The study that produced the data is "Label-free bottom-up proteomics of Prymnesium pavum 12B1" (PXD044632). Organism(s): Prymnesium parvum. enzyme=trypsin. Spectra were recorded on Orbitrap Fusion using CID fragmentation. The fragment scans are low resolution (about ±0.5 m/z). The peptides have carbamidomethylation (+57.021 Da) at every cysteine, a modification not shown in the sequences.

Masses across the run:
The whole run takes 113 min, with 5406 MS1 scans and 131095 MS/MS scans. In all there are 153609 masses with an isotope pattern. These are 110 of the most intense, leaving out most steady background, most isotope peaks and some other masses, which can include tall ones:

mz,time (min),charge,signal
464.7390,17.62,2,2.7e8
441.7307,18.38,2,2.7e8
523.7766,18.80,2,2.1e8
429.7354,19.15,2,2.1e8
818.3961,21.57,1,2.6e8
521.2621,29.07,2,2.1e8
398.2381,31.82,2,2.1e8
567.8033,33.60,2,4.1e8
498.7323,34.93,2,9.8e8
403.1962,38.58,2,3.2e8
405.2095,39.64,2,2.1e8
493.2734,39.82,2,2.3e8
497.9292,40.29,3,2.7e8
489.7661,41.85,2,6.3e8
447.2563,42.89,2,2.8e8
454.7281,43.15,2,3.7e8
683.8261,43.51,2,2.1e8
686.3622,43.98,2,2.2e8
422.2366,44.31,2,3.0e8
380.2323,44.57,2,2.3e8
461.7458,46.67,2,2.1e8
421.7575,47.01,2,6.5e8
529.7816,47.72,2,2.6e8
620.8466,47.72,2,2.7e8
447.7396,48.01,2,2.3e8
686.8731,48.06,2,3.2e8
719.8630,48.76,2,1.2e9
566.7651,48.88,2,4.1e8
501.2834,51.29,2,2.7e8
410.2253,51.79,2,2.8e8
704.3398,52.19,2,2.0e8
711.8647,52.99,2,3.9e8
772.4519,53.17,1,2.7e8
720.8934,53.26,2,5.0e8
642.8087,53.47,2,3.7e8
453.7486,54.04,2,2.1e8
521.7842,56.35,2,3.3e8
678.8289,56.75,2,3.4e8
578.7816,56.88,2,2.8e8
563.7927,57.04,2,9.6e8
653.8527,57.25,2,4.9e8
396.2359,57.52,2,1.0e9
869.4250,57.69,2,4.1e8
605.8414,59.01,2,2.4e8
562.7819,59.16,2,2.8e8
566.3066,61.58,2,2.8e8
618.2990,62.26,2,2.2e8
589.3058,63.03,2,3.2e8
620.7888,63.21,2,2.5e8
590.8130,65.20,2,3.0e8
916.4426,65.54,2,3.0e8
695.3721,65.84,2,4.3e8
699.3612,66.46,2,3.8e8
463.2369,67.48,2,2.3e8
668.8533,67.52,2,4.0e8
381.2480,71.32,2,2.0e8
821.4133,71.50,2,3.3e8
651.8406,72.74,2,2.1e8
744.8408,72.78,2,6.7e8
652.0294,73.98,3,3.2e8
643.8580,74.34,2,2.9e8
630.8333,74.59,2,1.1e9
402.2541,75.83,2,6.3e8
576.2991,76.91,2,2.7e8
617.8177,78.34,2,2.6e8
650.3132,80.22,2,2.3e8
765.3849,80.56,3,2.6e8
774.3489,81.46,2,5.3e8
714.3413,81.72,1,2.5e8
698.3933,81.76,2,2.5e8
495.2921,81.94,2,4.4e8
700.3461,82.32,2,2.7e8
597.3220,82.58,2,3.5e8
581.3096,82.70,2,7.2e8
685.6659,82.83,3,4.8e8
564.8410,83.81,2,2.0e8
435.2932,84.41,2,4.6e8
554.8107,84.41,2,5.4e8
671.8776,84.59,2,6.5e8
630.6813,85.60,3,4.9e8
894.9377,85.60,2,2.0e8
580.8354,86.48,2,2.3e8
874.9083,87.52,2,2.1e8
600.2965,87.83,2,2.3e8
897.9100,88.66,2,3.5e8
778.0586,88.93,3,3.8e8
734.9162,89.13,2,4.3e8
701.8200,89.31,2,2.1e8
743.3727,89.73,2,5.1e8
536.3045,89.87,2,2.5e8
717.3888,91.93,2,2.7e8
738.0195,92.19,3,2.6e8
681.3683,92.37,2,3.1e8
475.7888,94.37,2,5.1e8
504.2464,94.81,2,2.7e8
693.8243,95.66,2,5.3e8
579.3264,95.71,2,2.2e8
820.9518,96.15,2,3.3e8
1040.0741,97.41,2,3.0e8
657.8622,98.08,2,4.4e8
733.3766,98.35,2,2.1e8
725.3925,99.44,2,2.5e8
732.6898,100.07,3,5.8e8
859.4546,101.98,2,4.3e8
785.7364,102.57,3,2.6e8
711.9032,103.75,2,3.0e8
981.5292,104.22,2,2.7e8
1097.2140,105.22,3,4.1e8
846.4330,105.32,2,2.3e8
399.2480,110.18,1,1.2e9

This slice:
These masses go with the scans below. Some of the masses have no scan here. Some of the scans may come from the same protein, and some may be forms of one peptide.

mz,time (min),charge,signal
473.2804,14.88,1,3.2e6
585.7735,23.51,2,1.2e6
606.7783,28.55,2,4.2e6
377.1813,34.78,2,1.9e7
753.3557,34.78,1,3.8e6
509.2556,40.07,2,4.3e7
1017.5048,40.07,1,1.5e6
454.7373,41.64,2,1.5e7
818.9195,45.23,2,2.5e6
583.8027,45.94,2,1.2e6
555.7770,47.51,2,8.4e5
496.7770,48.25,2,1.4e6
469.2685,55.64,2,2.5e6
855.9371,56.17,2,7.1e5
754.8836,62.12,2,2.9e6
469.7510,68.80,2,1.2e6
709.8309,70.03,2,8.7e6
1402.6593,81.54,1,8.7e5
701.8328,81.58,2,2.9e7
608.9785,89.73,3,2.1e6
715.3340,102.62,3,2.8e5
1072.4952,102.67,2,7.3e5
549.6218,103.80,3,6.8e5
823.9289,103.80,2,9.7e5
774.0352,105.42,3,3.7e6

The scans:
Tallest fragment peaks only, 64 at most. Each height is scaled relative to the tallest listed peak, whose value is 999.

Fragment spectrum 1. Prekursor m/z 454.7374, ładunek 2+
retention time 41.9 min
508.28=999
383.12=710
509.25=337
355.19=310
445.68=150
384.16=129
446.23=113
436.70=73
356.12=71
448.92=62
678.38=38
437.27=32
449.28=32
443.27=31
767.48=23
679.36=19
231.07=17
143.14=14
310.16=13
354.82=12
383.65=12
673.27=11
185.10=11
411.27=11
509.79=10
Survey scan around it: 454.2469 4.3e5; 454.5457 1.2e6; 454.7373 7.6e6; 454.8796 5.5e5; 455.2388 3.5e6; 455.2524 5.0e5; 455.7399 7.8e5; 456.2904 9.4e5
Annotation: 310.16: y2 +YK; 411.27: y3 +T; 508.28: y4 +P; 678.38: y6 +GL; 231.07: b2 +ET; 383.12: b4-18; 445.68: parent-18(2+); 509.25: y4 iso1; 679.36: y6 iso1
Top candidate: ETGLPTYK
Match probability: 99%
Source protein: Thioredoxin domain-containing protein (AB1Y20_000819, A0AB34K6I6)

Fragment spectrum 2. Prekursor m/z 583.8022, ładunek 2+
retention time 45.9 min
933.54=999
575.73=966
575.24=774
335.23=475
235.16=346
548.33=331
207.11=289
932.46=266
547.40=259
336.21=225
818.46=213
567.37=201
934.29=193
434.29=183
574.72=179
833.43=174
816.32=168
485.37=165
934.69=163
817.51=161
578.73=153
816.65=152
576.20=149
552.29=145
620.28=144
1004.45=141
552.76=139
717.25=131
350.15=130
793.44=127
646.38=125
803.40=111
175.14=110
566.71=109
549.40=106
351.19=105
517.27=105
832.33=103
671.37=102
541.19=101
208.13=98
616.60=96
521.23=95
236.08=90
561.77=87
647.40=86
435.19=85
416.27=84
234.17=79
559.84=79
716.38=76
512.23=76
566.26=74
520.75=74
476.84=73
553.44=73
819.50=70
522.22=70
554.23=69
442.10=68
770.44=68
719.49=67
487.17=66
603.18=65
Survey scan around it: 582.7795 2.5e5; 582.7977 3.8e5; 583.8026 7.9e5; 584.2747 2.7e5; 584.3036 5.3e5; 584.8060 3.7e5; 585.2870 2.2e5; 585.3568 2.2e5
Annotation: 234.17: y2 +SK; 335.23: y3 +T; 434.29: y4 +V; 547.40: y5 +L; 646.38: y6 +V; 817.51: y8 +GN; 932.46: y9 +D; 235.16: b2 +YA; 350.15: b3 +D; 521.23: b5 +GN; 620.28: b6 +V; 832.33: b8 +LV; 933.54: b9 +T; 416.27: y4-18; 603.18: b6-17; 716.38: b7-17; 207.11: a2; 575.24: parent-18(2+); 575.73: parent-17(2+)
Top candidate: YADGNVLVTSK
Match probability: 99%
Source protein: Sodium-dependent phosphate transport protein 2B (AB1Y20_004812, A0AB34IXH7)

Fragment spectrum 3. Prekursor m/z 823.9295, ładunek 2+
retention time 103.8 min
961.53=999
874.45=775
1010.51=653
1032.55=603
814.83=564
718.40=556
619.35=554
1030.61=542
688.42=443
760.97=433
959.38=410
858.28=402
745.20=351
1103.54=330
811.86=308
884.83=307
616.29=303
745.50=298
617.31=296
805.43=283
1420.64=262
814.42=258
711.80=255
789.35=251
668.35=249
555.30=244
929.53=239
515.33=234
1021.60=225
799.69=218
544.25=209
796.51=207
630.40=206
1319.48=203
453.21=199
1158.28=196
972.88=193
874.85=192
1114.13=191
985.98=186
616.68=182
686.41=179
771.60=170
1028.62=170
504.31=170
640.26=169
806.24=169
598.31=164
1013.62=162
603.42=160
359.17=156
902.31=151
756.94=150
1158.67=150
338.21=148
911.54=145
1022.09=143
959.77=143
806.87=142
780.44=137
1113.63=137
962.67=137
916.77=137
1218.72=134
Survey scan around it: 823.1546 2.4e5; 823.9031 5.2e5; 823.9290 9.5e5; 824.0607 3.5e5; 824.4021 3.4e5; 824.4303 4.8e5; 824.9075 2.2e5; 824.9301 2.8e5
Annotation: 504.31: y4; 619.35: y5 +D; 718.40: y6 +V; 874.45: y8 +GV; 961.53: y9 +S; 1032.55: y10 +A; 1103.54: y11 +A; 1218.72: y12 +D; 544.25: b5; 686.41: b7 +AA; 929.53: b10 +SGV; 1028.62: b11 +V; 668.35: b7-18; 911.54: b10-18; 1010.51: b11-18; 814.83: parent-18(2+); 962.67: y9 iso1
Top candidate: ITLTDAASGVVDTIDR
Match probability: 99%
Source protein: Ubiquitin-like domain-containing protein (AB1Y20_010849, A0AB34IT94)

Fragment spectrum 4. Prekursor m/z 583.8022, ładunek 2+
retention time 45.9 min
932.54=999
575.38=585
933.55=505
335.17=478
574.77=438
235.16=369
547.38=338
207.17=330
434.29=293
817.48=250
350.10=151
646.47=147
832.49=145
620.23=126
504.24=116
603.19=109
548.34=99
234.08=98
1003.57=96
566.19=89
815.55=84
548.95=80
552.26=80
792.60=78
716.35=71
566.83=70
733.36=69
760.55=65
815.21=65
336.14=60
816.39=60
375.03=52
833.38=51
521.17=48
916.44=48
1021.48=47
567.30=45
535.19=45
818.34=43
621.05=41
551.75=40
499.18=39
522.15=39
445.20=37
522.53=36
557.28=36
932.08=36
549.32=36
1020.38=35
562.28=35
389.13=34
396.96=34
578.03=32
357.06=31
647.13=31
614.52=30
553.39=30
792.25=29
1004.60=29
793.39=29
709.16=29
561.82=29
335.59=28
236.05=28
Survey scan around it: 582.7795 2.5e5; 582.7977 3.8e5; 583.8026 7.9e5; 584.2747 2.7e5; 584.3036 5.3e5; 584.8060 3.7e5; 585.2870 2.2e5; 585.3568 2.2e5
The same precursor as scan 2 and at about the same time. Shared peaks include that scan's b8, y2, y3, y4, y5, y6, y8 and y9.
Annotation: 234.08: y2 +SK; 335.17: y3 +T; 434.29: y4 +V; 547.38: y5 +L; 646.47: y6 +V; 760.55: y7 +N; 817.48: y8 +G; 932.54: y9 +D; 1003.57: y10 +A; 235.16: b2 +YA; 350.10: b3 +D; 521.17: b5 +GN; 620.23: b6 +V; 733.36: b7 +L; 832.49: b8 +V; 389.13: b4-18; 504.24: b5-17; 603.19: b6-17; 716.35: b7-17; 916.44: b9-17; 207.17: a2; 574.77: parent-18(2+); 548.34: y5 iso1; 621.05: b6 iso1; 818.34: y8 iso1; 833.38: b8 iso1; 1004.60: y10 iso1
Top candidate: YADGNVLVTSK
Match probability: 99%
Source protein: Sodium-dependent phosphate transport protein 2B (AB1Y20_004812, A0AB34IXH7)

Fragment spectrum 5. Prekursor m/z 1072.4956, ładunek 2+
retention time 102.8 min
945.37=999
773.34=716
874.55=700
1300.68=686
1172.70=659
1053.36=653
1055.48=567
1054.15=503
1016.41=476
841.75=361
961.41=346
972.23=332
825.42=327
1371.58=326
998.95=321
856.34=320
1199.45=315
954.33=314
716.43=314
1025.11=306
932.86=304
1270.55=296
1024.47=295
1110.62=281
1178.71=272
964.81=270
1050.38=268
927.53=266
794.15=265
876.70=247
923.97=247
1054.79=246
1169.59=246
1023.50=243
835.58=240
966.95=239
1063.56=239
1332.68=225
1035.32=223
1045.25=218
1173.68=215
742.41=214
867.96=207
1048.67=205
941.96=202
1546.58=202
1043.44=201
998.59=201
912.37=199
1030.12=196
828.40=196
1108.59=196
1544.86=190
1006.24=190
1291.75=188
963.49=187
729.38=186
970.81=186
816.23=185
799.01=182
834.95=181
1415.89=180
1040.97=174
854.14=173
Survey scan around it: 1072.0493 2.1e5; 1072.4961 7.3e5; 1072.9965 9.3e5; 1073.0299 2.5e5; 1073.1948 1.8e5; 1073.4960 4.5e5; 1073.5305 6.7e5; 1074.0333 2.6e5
Annotation: 716.43: y7; 773.34: y8 +G; 874.55: y9 +T; 945.37: y10 +A; 1016.41: y11 +A; 1172.70: y13 +VG; 1300.68: y15 +GA; 1415.89: y16 +D; 729.38: b6; 972.23: b9 +DGA; 1199.45: b12 +VGA; 1270.55: b13 +A; 1371.58: b14 +T; 954.33: b9-18; 1053.36: b10-18; 816.23: a7; 1043.44: a10; 1063.56: parent-18(2+); 1173.68: y13 iso1
Top candidate: GFFETFDGAVGAATGPENATGK
Match probability: 90%
Source protein: Uncharacterized protein (AB1Y20_001975, A0AB34J7Q3)

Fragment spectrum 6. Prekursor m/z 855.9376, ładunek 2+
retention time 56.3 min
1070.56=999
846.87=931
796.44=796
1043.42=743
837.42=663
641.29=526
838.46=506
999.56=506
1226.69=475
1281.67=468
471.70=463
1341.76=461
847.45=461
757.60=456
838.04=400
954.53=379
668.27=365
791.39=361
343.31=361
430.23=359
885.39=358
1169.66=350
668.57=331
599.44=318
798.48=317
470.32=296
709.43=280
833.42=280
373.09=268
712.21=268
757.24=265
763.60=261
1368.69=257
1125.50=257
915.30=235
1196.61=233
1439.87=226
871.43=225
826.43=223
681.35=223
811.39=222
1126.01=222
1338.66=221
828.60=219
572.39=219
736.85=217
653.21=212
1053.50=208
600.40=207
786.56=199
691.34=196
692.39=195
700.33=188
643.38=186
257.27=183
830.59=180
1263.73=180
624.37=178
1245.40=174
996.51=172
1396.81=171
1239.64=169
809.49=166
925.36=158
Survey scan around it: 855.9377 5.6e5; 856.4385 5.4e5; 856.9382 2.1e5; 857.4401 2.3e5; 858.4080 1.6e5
Annotation: 343.31: y3 +PVK; 430.23: y4 +S; 572.39: y6 +AA; 643.38: y7 +A; 700.33: y8 +G; 757.60: y9 +G; 828.60: y10 +A; 885.39: y11 +G; 999.56: y12 +N; 1070.56: y13 +A; 1169.66: y14 +V; 1226.69: y15 +G; 1341.76: y16 +D; 763.60: y18(2+) +AL; 257.27: b3 +GQA; 641.29: b7; 826.43: b9 +AN; 954.53: b11 +GA; 1281.67: b16; 1368.69: b17 +S; 624.37: b7-17; 809.49: b9-17; 1263.73: b16-18; 798.48: a9; 846.87: parent-18(2+)
Top candidate: GQALDGVANGAGGAAASPVK
Match probability: 99%
Source protein: Ubiquitin-like domain-containing protein (AB1Y20_010849, A0AB34IT94)

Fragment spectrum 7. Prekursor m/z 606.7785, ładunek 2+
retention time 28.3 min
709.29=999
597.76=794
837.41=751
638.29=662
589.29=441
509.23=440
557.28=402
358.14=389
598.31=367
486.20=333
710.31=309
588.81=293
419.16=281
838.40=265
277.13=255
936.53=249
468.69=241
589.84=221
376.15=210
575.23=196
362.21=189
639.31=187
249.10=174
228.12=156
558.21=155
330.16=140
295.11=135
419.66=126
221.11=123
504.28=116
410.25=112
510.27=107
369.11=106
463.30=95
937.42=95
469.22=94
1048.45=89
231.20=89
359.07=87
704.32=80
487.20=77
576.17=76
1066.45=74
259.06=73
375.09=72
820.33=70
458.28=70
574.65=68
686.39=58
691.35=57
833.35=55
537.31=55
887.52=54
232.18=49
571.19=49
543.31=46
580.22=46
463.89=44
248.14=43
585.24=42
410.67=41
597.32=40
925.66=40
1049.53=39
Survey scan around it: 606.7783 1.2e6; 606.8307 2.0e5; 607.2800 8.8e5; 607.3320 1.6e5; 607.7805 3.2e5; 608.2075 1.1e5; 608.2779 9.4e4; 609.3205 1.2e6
Annotation: 248.14: y2 +TK; 362.21: y3 +N; 509.23: y4 +M(ox); 638.29: y5 +E; 709.29: y6 +A; 837.41: y7 +Q; 419.16: y7(2+); 936.53: y8 +V; 468.69: y8(2+); 277.13: b2 +EF; 376.15: b3 +V; 504.28: b4 +Q; 575.23: b5 +A; 704.32: b6 +E; 231.20: y2-17; 691.35: y6-18; 820.33: y7-17; 259.06: b2-18; 358.14: b3-18; 486.20: b4-18; 557.28: b5-18; 686.39: b6-18; 833.35: b7-18; 1048.45: b9-18; 249.10: a2; 597.76: parent-18(2+); 359.07: b3-18 iso1; 510.27: y4 iso1; 576.17: b5 iso1; 639.31: y5 iso1; 710.31: y6 iso1; 838.40: y7 iso1; 937.42: y8 iso1
Top candidate: EFVQAEM(ox)NTK
Match probability: 99%
Source protein: Thioredoxin domain-containing protein (AB1Y20_000819, A0AB34K6I6)

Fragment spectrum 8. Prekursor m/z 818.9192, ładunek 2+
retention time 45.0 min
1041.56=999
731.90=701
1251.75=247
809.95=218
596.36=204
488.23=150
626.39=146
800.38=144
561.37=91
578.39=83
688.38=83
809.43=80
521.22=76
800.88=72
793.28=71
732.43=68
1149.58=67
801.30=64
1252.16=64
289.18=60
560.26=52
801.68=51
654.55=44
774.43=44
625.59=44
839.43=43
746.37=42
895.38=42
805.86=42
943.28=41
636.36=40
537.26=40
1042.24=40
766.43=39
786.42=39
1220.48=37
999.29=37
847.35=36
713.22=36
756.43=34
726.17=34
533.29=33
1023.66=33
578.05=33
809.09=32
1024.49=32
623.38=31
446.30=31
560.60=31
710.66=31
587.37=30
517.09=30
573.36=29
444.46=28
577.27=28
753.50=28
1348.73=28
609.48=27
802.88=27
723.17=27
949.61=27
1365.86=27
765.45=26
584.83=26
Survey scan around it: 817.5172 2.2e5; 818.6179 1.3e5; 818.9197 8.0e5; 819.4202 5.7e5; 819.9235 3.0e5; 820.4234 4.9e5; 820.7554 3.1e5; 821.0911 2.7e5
Annotation: 289.18: y2 +NR; 488.23: y4 +AQ; 587.37: y5 +V; 688.38: y6 +T; 1041.56: y9 +PQQ; 1251.75: y11 +PL; 626.39: y11(2+); 1365.86: y12 +N; 731.90: y13(2+) +P; 596.36: b6; 949.61: b9 +PQQ; 1149.58: b11 +TV; 578.39: b6-18; 809.95: parent-18(2+)
Top candidate: SSPNPLPQQTVAQNR
Match probability: 99%
Source protein: Non-specific serine/threonine protein kinase (AB1Y20_017446, A0AB34JP50)

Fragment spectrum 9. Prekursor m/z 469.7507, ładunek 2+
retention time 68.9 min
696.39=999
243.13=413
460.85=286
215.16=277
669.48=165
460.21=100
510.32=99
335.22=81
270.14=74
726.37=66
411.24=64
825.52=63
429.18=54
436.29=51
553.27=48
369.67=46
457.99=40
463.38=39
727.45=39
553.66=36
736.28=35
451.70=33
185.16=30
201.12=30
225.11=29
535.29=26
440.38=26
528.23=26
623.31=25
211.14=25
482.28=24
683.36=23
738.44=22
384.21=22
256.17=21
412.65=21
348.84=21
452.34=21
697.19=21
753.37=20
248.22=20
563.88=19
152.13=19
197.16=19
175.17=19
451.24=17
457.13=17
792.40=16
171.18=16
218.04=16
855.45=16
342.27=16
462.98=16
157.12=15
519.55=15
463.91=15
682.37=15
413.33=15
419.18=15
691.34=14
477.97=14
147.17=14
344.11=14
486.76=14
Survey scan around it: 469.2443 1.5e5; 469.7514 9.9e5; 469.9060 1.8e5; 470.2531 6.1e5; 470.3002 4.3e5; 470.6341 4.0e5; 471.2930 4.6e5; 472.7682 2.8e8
Annotation: 510.32: y4; 696.39: y5 +W; 348.84: y5(2+); 825.52: y6 +E; 243.13: b2 +LE; 429.18: b3 +W; 528.23: b4 +V; 225.11: b2-18; 215.16: a2; 460.85: parent-18(2+)
Top candidate: LEWVYTK
Match probability: 99%
Source protein: Uncharacterized protein (AB1Y20_001975, A0AB34J7Q3)

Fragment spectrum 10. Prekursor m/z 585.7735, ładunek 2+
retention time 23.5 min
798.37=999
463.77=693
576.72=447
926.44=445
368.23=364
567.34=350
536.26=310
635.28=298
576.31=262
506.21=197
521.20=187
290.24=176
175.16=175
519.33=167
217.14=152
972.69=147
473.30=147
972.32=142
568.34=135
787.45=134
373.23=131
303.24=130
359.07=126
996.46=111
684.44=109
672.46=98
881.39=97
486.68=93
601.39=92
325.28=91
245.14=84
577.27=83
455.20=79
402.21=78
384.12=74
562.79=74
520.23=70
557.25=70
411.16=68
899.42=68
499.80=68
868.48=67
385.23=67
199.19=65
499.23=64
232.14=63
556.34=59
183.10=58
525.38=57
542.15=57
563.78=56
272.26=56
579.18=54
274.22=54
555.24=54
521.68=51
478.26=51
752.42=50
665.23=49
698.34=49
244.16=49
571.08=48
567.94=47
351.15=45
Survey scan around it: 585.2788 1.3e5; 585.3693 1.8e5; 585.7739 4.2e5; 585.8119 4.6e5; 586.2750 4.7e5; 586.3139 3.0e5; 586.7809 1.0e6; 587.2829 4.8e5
Annotation: 175.16: y1 +R; 290.24: y2 +D; 506.21: y4 +SE; 635.28: y5 +E; 798.37: y6 +Y; 926.44: y7 +K; 463.77: y7(2+); 245.14: b2 +MI; 373.23: b3 +K; 536.26: b4 +Y; 665.23: b5 +E; 752.42: b6 +S; 881.39: b7 +E; 996.46: b8 +D; 402.21: y3-17; 519.33: b4-17; 217.14: a2; 576.72: parent-18(2+)
Top candidate: MIKYESEDR
Match probability: 99%
Source protein: Thioredoxin domain-containing protein (AB1Y20_000819, A0AB34K6I6)

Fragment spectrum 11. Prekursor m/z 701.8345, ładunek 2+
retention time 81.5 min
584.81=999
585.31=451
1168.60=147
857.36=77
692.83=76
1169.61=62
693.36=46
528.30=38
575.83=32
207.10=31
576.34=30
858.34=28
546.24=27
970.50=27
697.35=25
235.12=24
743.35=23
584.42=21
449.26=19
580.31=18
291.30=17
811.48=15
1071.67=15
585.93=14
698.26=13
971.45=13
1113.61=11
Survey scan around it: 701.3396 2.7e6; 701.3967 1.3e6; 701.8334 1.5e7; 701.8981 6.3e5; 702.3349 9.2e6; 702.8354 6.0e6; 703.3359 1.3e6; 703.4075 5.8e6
Annotation: 449.26: y5; 580.31: y6 +M; 743.35: y7 +Y; 857.36: y8 +N; 970.50: y9 +I; 1168.60: y11 +PT; 584.81: y11(2+); 235.12: b2 +SF; 546.24: b5 +PTI; 575.83: y11-18(2+); 528.30: b5-18; 207.10: a2; 692.83: parent-18(2+); 858.34: y8 iso1; 971.45: y9 iso1; 1169.61: y11 iso1
Top candidate: SFPTINYMSASGK
Match probability: 99%
Source protein: Thioredoxin domain-containing protein (AB1Y20_000819, A0AB34K6I6)

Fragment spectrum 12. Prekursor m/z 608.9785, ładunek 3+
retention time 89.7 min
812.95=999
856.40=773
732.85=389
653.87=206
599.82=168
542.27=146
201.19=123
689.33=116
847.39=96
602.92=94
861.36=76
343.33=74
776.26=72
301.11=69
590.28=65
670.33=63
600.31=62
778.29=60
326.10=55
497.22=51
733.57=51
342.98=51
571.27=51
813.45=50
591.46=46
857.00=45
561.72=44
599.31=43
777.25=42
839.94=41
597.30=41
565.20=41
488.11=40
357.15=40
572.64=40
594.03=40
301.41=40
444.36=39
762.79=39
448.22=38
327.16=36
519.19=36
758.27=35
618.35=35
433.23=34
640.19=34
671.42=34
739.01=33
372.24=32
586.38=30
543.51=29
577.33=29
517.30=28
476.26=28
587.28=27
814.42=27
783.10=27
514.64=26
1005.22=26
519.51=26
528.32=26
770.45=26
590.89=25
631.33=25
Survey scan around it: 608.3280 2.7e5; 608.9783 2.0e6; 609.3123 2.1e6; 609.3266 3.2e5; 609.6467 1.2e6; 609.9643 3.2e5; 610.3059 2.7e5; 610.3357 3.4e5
Annotation: 653.87: y11(2+); 689.33: y12(2+) +A; 732.85: y13(2+) +S; 812.95: y14(2+) +C; 542.27: y14(3+); 201.19: b2 +IS; 448.22: b4 +CS; 519.19: b5 +A; 590.28: b6 +A; 839.94: b15(2+); 847.39: y15-18(2+); 856.40: y7 or y15(2+); 602.92: parent-18(3+)
Top candidate: ISCSAALEHPWLALEK
Match probability: 99%
Source protein: Non-specific serine/threonine protein kinase (AB1Y20_017446, A0AB34JP50)

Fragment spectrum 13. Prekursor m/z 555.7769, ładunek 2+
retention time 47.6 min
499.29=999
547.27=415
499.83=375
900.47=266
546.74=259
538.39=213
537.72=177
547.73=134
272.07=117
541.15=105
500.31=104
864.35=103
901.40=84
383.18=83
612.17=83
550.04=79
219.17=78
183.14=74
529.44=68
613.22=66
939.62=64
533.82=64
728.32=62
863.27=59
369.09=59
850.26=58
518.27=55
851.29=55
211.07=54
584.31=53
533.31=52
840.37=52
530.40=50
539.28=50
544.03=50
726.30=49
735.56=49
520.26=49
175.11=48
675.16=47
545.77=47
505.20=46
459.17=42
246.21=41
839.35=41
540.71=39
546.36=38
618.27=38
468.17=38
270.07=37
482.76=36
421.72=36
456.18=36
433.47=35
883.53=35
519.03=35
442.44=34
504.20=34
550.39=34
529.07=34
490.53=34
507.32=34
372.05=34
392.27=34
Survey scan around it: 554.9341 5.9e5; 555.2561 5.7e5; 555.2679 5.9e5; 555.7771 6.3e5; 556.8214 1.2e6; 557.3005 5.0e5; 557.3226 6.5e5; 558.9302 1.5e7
Annotation: 175.11: y1 +R; 272.07: y2 +P; 499.29: y5 +GGL; 728.32: y7 +ND; 900.47: y9 +GD; 211.07: b2 +LP; 383.18: b4 +GD; 612.17: b6 +ND; 726.30: b8 +GG; 839.35: b9 +L; 183.14: a2; 546.74: parent-18(2+); 901.40: y9 iso1
Top candidate: LPGDNDGGLPR
Match probability: 99%
Source protein: Uncharacterized protein (AB1Y20_011894, A0AB34IHT1)

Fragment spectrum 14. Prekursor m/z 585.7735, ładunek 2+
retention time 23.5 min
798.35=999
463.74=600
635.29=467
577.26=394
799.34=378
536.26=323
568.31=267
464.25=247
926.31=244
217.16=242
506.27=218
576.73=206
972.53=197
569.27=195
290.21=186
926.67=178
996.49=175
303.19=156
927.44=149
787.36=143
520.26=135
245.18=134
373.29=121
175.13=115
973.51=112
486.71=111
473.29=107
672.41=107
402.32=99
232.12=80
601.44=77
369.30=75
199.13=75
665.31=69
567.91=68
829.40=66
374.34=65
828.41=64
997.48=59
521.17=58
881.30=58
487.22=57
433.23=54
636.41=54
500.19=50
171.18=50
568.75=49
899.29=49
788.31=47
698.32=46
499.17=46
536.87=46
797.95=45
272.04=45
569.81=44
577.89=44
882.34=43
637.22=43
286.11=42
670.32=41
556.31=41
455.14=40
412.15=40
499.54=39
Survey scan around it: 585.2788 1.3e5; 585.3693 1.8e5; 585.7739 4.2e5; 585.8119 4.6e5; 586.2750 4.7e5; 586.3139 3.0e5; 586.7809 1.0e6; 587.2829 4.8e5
The same precursor as scan 10 and at about the same time. Shared peaks include that scan's b7, b8, y1, y2, y4, y5, y6 and y7(2+).
Annotation: 175.13: y1 +R; 290.21: y2 +D; 506.27: y4 +SE; 635.29: y5 +E; 798.35: y6 +Y; 463.74: y7(2+) +K; 520.26: y8(2+) +I; 245.18: b2 +MI; 373.29: b3 +K; 536.26: b4 +Y; 665.31: b5 +E; 881.30: b7 +SE; 996.49: b8 +D; 217.16: a2; 576.73: parent-18(2+); 636.41: y5 iso1; 799.34: y6 iso1; 997.48: b8 iso1
Top candidate: MIKYESEDR
Match probability: 99%
Source protein: Thioredoxin domain-containing protein (AB1Y20_000819, A0AB34K6I6)

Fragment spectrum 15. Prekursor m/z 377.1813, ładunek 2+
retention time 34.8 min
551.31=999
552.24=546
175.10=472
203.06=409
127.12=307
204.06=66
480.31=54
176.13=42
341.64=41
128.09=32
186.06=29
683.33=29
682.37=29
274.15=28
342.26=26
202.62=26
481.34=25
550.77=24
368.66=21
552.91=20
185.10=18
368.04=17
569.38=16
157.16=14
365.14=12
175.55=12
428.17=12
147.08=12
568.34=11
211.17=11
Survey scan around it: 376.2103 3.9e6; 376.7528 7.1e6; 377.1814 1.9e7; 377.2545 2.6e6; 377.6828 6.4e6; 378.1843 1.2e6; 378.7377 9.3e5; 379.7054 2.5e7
Annotation: 480.31: y4; 551.31: y5 +A; 682.37: y6 +M; 341.64: y6(2+); 203.06: b2 +AM; 274.15: b3 +A; 185.10: b2-18; 186.06: b2-17; 175.10: a2
Top candidate: AMADFAK
Match probability: 99%
Source protein: Thioredoxin domain-containing protein (AB1Y20_000819, A0AB34K6I6)

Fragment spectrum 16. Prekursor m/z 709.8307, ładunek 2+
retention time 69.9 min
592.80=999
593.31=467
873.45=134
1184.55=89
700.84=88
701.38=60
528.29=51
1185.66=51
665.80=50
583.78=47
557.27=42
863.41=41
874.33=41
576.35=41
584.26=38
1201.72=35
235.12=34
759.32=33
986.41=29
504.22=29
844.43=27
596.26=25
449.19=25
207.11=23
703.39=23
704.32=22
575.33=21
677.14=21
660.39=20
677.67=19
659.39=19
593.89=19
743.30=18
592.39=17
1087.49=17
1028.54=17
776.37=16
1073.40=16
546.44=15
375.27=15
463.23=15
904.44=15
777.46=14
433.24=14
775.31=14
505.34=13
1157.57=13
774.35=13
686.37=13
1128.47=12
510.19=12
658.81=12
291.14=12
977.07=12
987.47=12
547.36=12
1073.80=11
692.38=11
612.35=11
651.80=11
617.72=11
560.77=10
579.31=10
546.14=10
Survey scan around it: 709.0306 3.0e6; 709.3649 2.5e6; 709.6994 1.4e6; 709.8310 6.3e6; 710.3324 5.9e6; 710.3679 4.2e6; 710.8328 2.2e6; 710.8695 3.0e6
Compared with scan 11, the neutral mass is about 15.99 Da heavier. Recurring here: that scan's b2 and y5. Shifted by that mass: scan 11's y6 to 596.26, y7 to 759.32, y8 to 873.45, y9 to 986.41, y11 to 1184.55.
Annotation: 449.19: y5; 596.26: y6 +M(ox); 759.32: y7 +Y; 873.45: y8 +N; 986.41: y9 +I; 1184.55: y11 +PT; 592.80: y11(2+); 235.12: b2 +SF; 660.39: b6; 583.78: y11-18(2+); 528.29: b5-18; 207.11: a2; 700.84: parent-18(2+); 874.33: y8 iso1; 987.47: y9 iso1; 1185.66: y11 iso1
Top candidate: SFPTINYM(ox)SASGK
Match probability: 99%
Source protein: Thioredoxin domain-containing protein (AB1Y20_000819, A0AB34K6I6)

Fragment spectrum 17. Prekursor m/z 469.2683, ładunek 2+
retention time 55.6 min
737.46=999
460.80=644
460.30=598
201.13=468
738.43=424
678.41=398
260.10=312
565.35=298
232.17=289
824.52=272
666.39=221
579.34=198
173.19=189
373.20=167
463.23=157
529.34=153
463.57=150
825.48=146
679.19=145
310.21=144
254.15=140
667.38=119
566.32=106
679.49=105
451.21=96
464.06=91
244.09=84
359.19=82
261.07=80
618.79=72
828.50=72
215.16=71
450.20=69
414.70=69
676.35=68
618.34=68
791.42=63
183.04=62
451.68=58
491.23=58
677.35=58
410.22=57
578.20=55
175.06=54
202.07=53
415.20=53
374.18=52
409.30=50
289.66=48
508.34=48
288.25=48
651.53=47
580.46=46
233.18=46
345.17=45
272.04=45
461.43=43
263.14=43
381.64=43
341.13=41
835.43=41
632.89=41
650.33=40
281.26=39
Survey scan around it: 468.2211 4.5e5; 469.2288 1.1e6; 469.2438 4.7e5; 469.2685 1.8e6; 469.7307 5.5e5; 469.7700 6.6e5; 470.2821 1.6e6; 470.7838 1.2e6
Annotation: 310.21: y2 +YK; 409.30: y3 +V; 579.34: y5 +GL; 666.39: y6 +S; 737.46: y7 +A; 824.52: y8 +S; 201.13: b2 +LS; 359.19: b4 +AS; 529.34: b6 +GL; 791.42: b8 +VY; 254.15: b3-18; 341.13: b4-18; 173.19: a2; 244.09: a3; 460.30: parent-18(2+); 580.46: y5 iso1; 667.38: y6 iso1; 738.43: y7 iso1; 825.48: y8 iso1
Top candidate: LSASGLVYK
Match probability: 95%
Source protein: Uncharacterized protein (AB1Y20_001975, A0AB34J7Q3)

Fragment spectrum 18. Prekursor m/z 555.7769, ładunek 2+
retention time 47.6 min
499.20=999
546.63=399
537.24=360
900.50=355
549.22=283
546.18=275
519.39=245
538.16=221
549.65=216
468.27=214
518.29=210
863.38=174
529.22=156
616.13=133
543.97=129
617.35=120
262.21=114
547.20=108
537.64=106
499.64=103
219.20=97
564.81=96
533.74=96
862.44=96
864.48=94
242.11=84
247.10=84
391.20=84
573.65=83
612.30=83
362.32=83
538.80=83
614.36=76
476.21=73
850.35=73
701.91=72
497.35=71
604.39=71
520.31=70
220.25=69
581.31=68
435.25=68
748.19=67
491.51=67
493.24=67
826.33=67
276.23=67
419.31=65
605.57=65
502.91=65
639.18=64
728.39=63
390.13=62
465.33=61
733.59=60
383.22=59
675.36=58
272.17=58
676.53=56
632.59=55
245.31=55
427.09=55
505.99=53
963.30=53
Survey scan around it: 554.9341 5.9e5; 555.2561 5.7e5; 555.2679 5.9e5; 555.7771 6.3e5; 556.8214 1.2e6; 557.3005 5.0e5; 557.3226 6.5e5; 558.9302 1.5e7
The same precursor as scan 13 and at about the same time. Recurring here: that scan's b4, b6, y2, y5, y7 and y9.
Annotation: 272.17: y2 +PR; 499.20: y5 +GGL; 614.36: y6 +D; 728.39: y7 +N; 900.50: y9 +GD; 383.22: b4; 497.35: b5 +N; 612.30: b6 +D; 546.63: parent-18(2+)
Top candidate: LPGDNDGGLPR
Match probability: 99%
Source protein: Uncharacterized protein (AB1Y20_011894, A0AB34IHT1)

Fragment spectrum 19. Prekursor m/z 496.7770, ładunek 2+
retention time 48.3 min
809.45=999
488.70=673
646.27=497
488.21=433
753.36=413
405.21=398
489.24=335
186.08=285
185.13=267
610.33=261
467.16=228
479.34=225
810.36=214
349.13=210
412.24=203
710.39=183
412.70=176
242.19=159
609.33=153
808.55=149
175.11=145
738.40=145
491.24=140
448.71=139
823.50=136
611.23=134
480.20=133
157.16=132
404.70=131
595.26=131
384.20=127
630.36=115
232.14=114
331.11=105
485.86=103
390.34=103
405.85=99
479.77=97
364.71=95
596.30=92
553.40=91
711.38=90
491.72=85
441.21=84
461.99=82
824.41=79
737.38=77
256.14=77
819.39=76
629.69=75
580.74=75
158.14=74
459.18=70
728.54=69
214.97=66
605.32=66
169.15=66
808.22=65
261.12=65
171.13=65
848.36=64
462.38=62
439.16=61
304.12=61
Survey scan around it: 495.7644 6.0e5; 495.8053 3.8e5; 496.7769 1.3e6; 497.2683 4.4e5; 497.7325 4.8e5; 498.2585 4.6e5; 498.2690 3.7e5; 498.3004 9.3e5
Annotation: 175.11: y1 +R; 609.33: y5; 737.38: y6 +Q; 808.55: y7 +A; 405.21: y7(2+); 185.13: b2 +AI; 256.14: b3 +A; 384.20: b4 +Q; 441.21: b5 +G; 157.16: a2 or y1-18; 488.21: parent-18(2+); 488.70: parent-17(2+)
Top candidate: AIAQGYTLR
Match probability: 90%
Source protein: Letm1 RBD domain-containing protein (AB1Y20_005196, A0AB34J563)

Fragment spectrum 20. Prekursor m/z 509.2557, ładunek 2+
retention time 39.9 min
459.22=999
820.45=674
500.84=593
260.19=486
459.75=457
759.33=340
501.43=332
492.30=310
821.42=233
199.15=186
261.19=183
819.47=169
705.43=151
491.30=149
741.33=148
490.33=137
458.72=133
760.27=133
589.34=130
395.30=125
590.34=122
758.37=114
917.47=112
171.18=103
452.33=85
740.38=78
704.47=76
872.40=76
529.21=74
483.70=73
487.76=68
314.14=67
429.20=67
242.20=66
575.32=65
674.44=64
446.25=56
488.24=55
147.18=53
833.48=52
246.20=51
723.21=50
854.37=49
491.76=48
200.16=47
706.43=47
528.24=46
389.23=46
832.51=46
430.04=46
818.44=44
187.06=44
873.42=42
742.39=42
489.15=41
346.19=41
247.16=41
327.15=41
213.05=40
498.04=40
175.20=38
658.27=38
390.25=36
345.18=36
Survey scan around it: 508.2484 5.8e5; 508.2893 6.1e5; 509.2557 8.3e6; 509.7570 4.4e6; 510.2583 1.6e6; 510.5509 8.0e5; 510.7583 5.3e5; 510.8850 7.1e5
Annotation: 147.18: y1 +K; 260.19: y2 +L; 389.23: y3 +E; 490.33: y4 +T; 589.34: y5 +V; 704.47: y6 +D; 819.47: y7 +D; 459.22: y8(2+) +P; 199.15: b2 +TP; 314.14: b3 +D; 429.20: b4 +D; 528.24: b5 +V; 758.37: b7 +TE; 242.20: y2-18; 740.38: b7-18; 171.18: a2
Top candidate: TPDDVTELK
Match probability: 99%
Source protein: Thioredoxin domain-containing protein (AB1Y20_000819, A0AB34K6I6)

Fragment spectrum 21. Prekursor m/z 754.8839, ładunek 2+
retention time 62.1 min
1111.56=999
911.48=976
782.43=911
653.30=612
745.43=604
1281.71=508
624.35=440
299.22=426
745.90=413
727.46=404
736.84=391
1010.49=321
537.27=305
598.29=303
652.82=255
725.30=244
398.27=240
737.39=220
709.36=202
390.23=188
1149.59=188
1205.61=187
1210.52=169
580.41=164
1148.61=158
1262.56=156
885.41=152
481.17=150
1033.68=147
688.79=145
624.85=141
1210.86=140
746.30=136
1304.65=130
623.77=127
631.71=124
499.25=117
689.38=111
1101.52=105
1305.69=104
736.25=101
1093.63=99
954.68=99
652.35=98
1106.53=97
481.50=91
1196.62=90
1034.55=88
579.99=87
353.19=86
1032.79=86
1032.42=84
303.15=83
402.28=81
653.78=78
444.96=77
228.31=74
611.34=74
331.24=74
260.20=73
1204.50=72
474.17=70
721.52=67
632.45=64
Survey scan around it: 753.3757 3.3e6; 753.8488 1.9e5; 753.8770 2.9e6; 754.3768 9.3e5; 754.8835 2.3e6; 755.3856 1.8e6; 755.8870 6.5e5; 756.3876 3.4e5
Annotation: 390.23: y3 +TNR; 537.27: y4 +F; 624.35: y5 +S; 725.30: y6 +T; 782.43: y7 +G; 911.48: y8 +E; 1010.49: y9 +V; 1111.56: y10 +T; 1210.52: y11 +V; 1281.71: y12 +A; 228.31: b2 +VQ; 299.22: b3 +A; 398.27: b4 +V; 499.25: b5 +T; 598.29: b6 +V; 727.46: b7 +E; 885.41: b9 +GT; 632.45: y12-18(2+); 580.41: b6-18; 709.36: b7-18; 1101.52: b11-18; 745.43: parent-18(2+)
Top candidate: VQAVTVEGTSFTNR
Match probability: 99%
Source protein: Uncharacterized protein (AB1Y20_001975, A0AB34J7Q3)

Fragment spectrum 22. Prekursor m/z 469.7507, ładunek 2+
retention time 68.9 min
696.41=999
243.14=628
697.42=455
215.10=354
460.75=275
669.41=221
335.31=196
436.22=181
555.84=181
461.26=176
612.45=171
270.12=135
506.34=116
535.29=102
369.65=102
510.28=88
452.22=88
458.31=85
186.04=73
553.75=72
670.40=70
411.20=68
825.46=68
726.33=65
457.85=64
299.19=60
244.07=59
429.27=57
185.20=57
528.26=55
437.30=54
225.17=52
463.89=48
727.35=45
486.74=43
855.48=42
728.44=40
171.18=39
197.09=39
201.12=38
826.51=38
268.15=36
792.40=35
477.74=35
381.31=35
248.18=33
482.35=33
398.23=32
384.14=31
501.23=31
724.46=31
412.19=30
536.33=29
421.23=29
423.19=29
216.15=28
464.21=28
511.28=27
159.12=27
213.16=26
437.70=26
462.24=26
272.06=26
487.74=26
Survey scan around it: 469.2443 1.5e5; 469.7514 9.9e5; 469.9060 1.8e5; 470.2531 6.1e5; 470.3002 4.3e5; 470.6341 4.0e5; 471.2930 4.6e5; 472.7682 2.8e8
The same precursor as scan 9 and at about the same time. Shared peaks include scan 9's b2, b3, b4, y4, y5 and y6.
Annotation: 248.18: y2 +TK; 510.28: y4 +VY; 696.41: y5 +W; 825.46: y6 +E; 243.14: b2 +LE; 429.27: b3 +W; 528.26: b4 +V; 792.40: b6 +YT; 225.17: b2-18; 215.10: a2; 460.75: parent-18(2+); 159.12: imm. W; 511.28: y4 iso1; 697.42: y5 iso1; 826.51: y6 iso1
Top candidate: LEWVYTK
Match probability: 99%
Source protein: Uncharacterized protein (AB1Y20_001975, A0AB34J7Q3)

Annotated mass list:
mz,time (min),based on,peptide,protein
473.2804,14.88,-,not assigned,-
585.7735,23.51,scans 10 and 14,MIKYESEDR,Thioredoxin domain-containing protein (A0AB34K6I6)
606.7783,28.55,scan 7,EFVQAEM(ox)NTK,Thioredoxin domain-containing protein (A0AB34K6I6)
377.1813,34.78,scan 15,AMADFAK,Thioredoxin domain-containing protein (A0AB34K6I6)
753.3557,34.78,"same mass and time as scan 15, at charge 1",AMADFAK,Thioredoxin domain-containing protein (A0AB34K6I6)
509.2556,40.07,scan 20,TPDDVTELK,Thioredoxin domain-containing protein (A0AB34K6I6)
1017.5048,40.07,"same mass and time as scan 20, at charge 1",TPDDVTELK,Thioredoxin domain-containing protein (A0AB34K6I6)
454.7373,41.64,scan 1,ETGLPTYK,Thioredoxin domain-containing protein (A0AB34K6I6)
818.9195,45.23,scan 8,SSPNPLPQQTVAQNR,Non-specific serine/threonine protein kinase (A0AB34JP50)
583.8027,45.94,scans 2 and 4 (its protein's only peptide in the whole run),YADGNVLVTSK,Sodium-dependent phosphate transport protein 2B (A0AB34IXH7) (rests on one peptide)
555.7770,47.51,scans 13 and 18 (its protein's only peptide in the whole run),LPGDNDGGLPR,Uncharacterized protein (A0AB34IHT1) (rests on one peptide)
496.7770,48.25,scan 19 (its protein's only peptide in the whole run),AIAQGYTLR,Letm1 RBD domain-containing protein (A0AB34J563) (rests on one peptide)
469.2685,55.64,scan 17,LSASGLVYK,Uncharacterized protein (A0AB34J7Q3)
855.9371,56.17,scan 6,GQALDGVANGAGGAAASPVK,Ubiquitin-like domain-containing protein (A0AB34IT94)
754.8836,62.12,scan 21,VQAVTVEGTSFTNR,Uncharacterized protein (A0AB34J7Q3)
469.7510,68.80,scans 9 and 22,LEWVYTK,Uncharacterized protein (A0AB34J7Q3)
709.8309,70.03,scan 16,SFPTINYM(ox)SASGK,Thioredoxin domain-containing protein (A0AB34K6I6)
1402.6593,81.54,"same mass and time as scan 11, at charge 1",SFPTINYMSASGK,Thioredoxin domain-containing protein (A0AB34K6I6)
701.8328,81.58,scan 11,SFPTINYMSASGK,Thioredoxin domain-containing protein (A0AB34K6I6)
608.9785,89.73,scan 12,ISCSAALEHPWLALEK,Non-specific serine/threonine protein kinase (A0AB34JP50)
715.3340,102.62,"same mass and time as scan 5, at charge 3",GFFETFDGAVGAATGPENATGK,Uncharacterized protein (A0AB34J7Q3)
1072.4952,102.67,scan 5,GFFETFDGAVGAATGPENATGK,Uncharacterized protein (A0AB34J7Q3)
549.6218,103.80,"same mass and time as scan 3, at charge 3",ITLTDAASGVVDTIDR,Ubiquitin-like domain-containing protein (A0AB34IT94)
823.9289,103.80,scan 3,ITLTDAASGVVDTIDR,Ubiquitin-like domain-containing protein (A0AB34IT94)
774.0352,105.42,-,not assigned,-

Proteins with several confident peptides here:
- Scans 1, 7, 10, 11, 14, 15, 16 and 20: 6 peptides of Thioredoxin domain-containing protein (AB1Y20_000819, A0AB34K6I6). These scans cover residues 348-356, 387-394, 402-433 and 437-443 of its 448 residues.
- Scans 3 and 6: 2 peptides of Ubiquitin-like domain-containing protein (AB1Y20_010849, A0AB34IT94). These scans cover residues 59-74 and 114-133 of its 199 residues.
- Scans 5, 9, 17, 21 and 22: 4 peptides of Uncharacterized protein (AB1Y20_001975, A0AB34J7Q3). These scans cover residues 79-100, 105-113, 134-140 and 280-293 of its 347 residues.
- Scans 8 and 12: 2 peptides of Non-specific serine/threonine protein kinase (AB1Y20_017446, A0AB34JP50). These scans cover residues 430-460 of its 512 residues.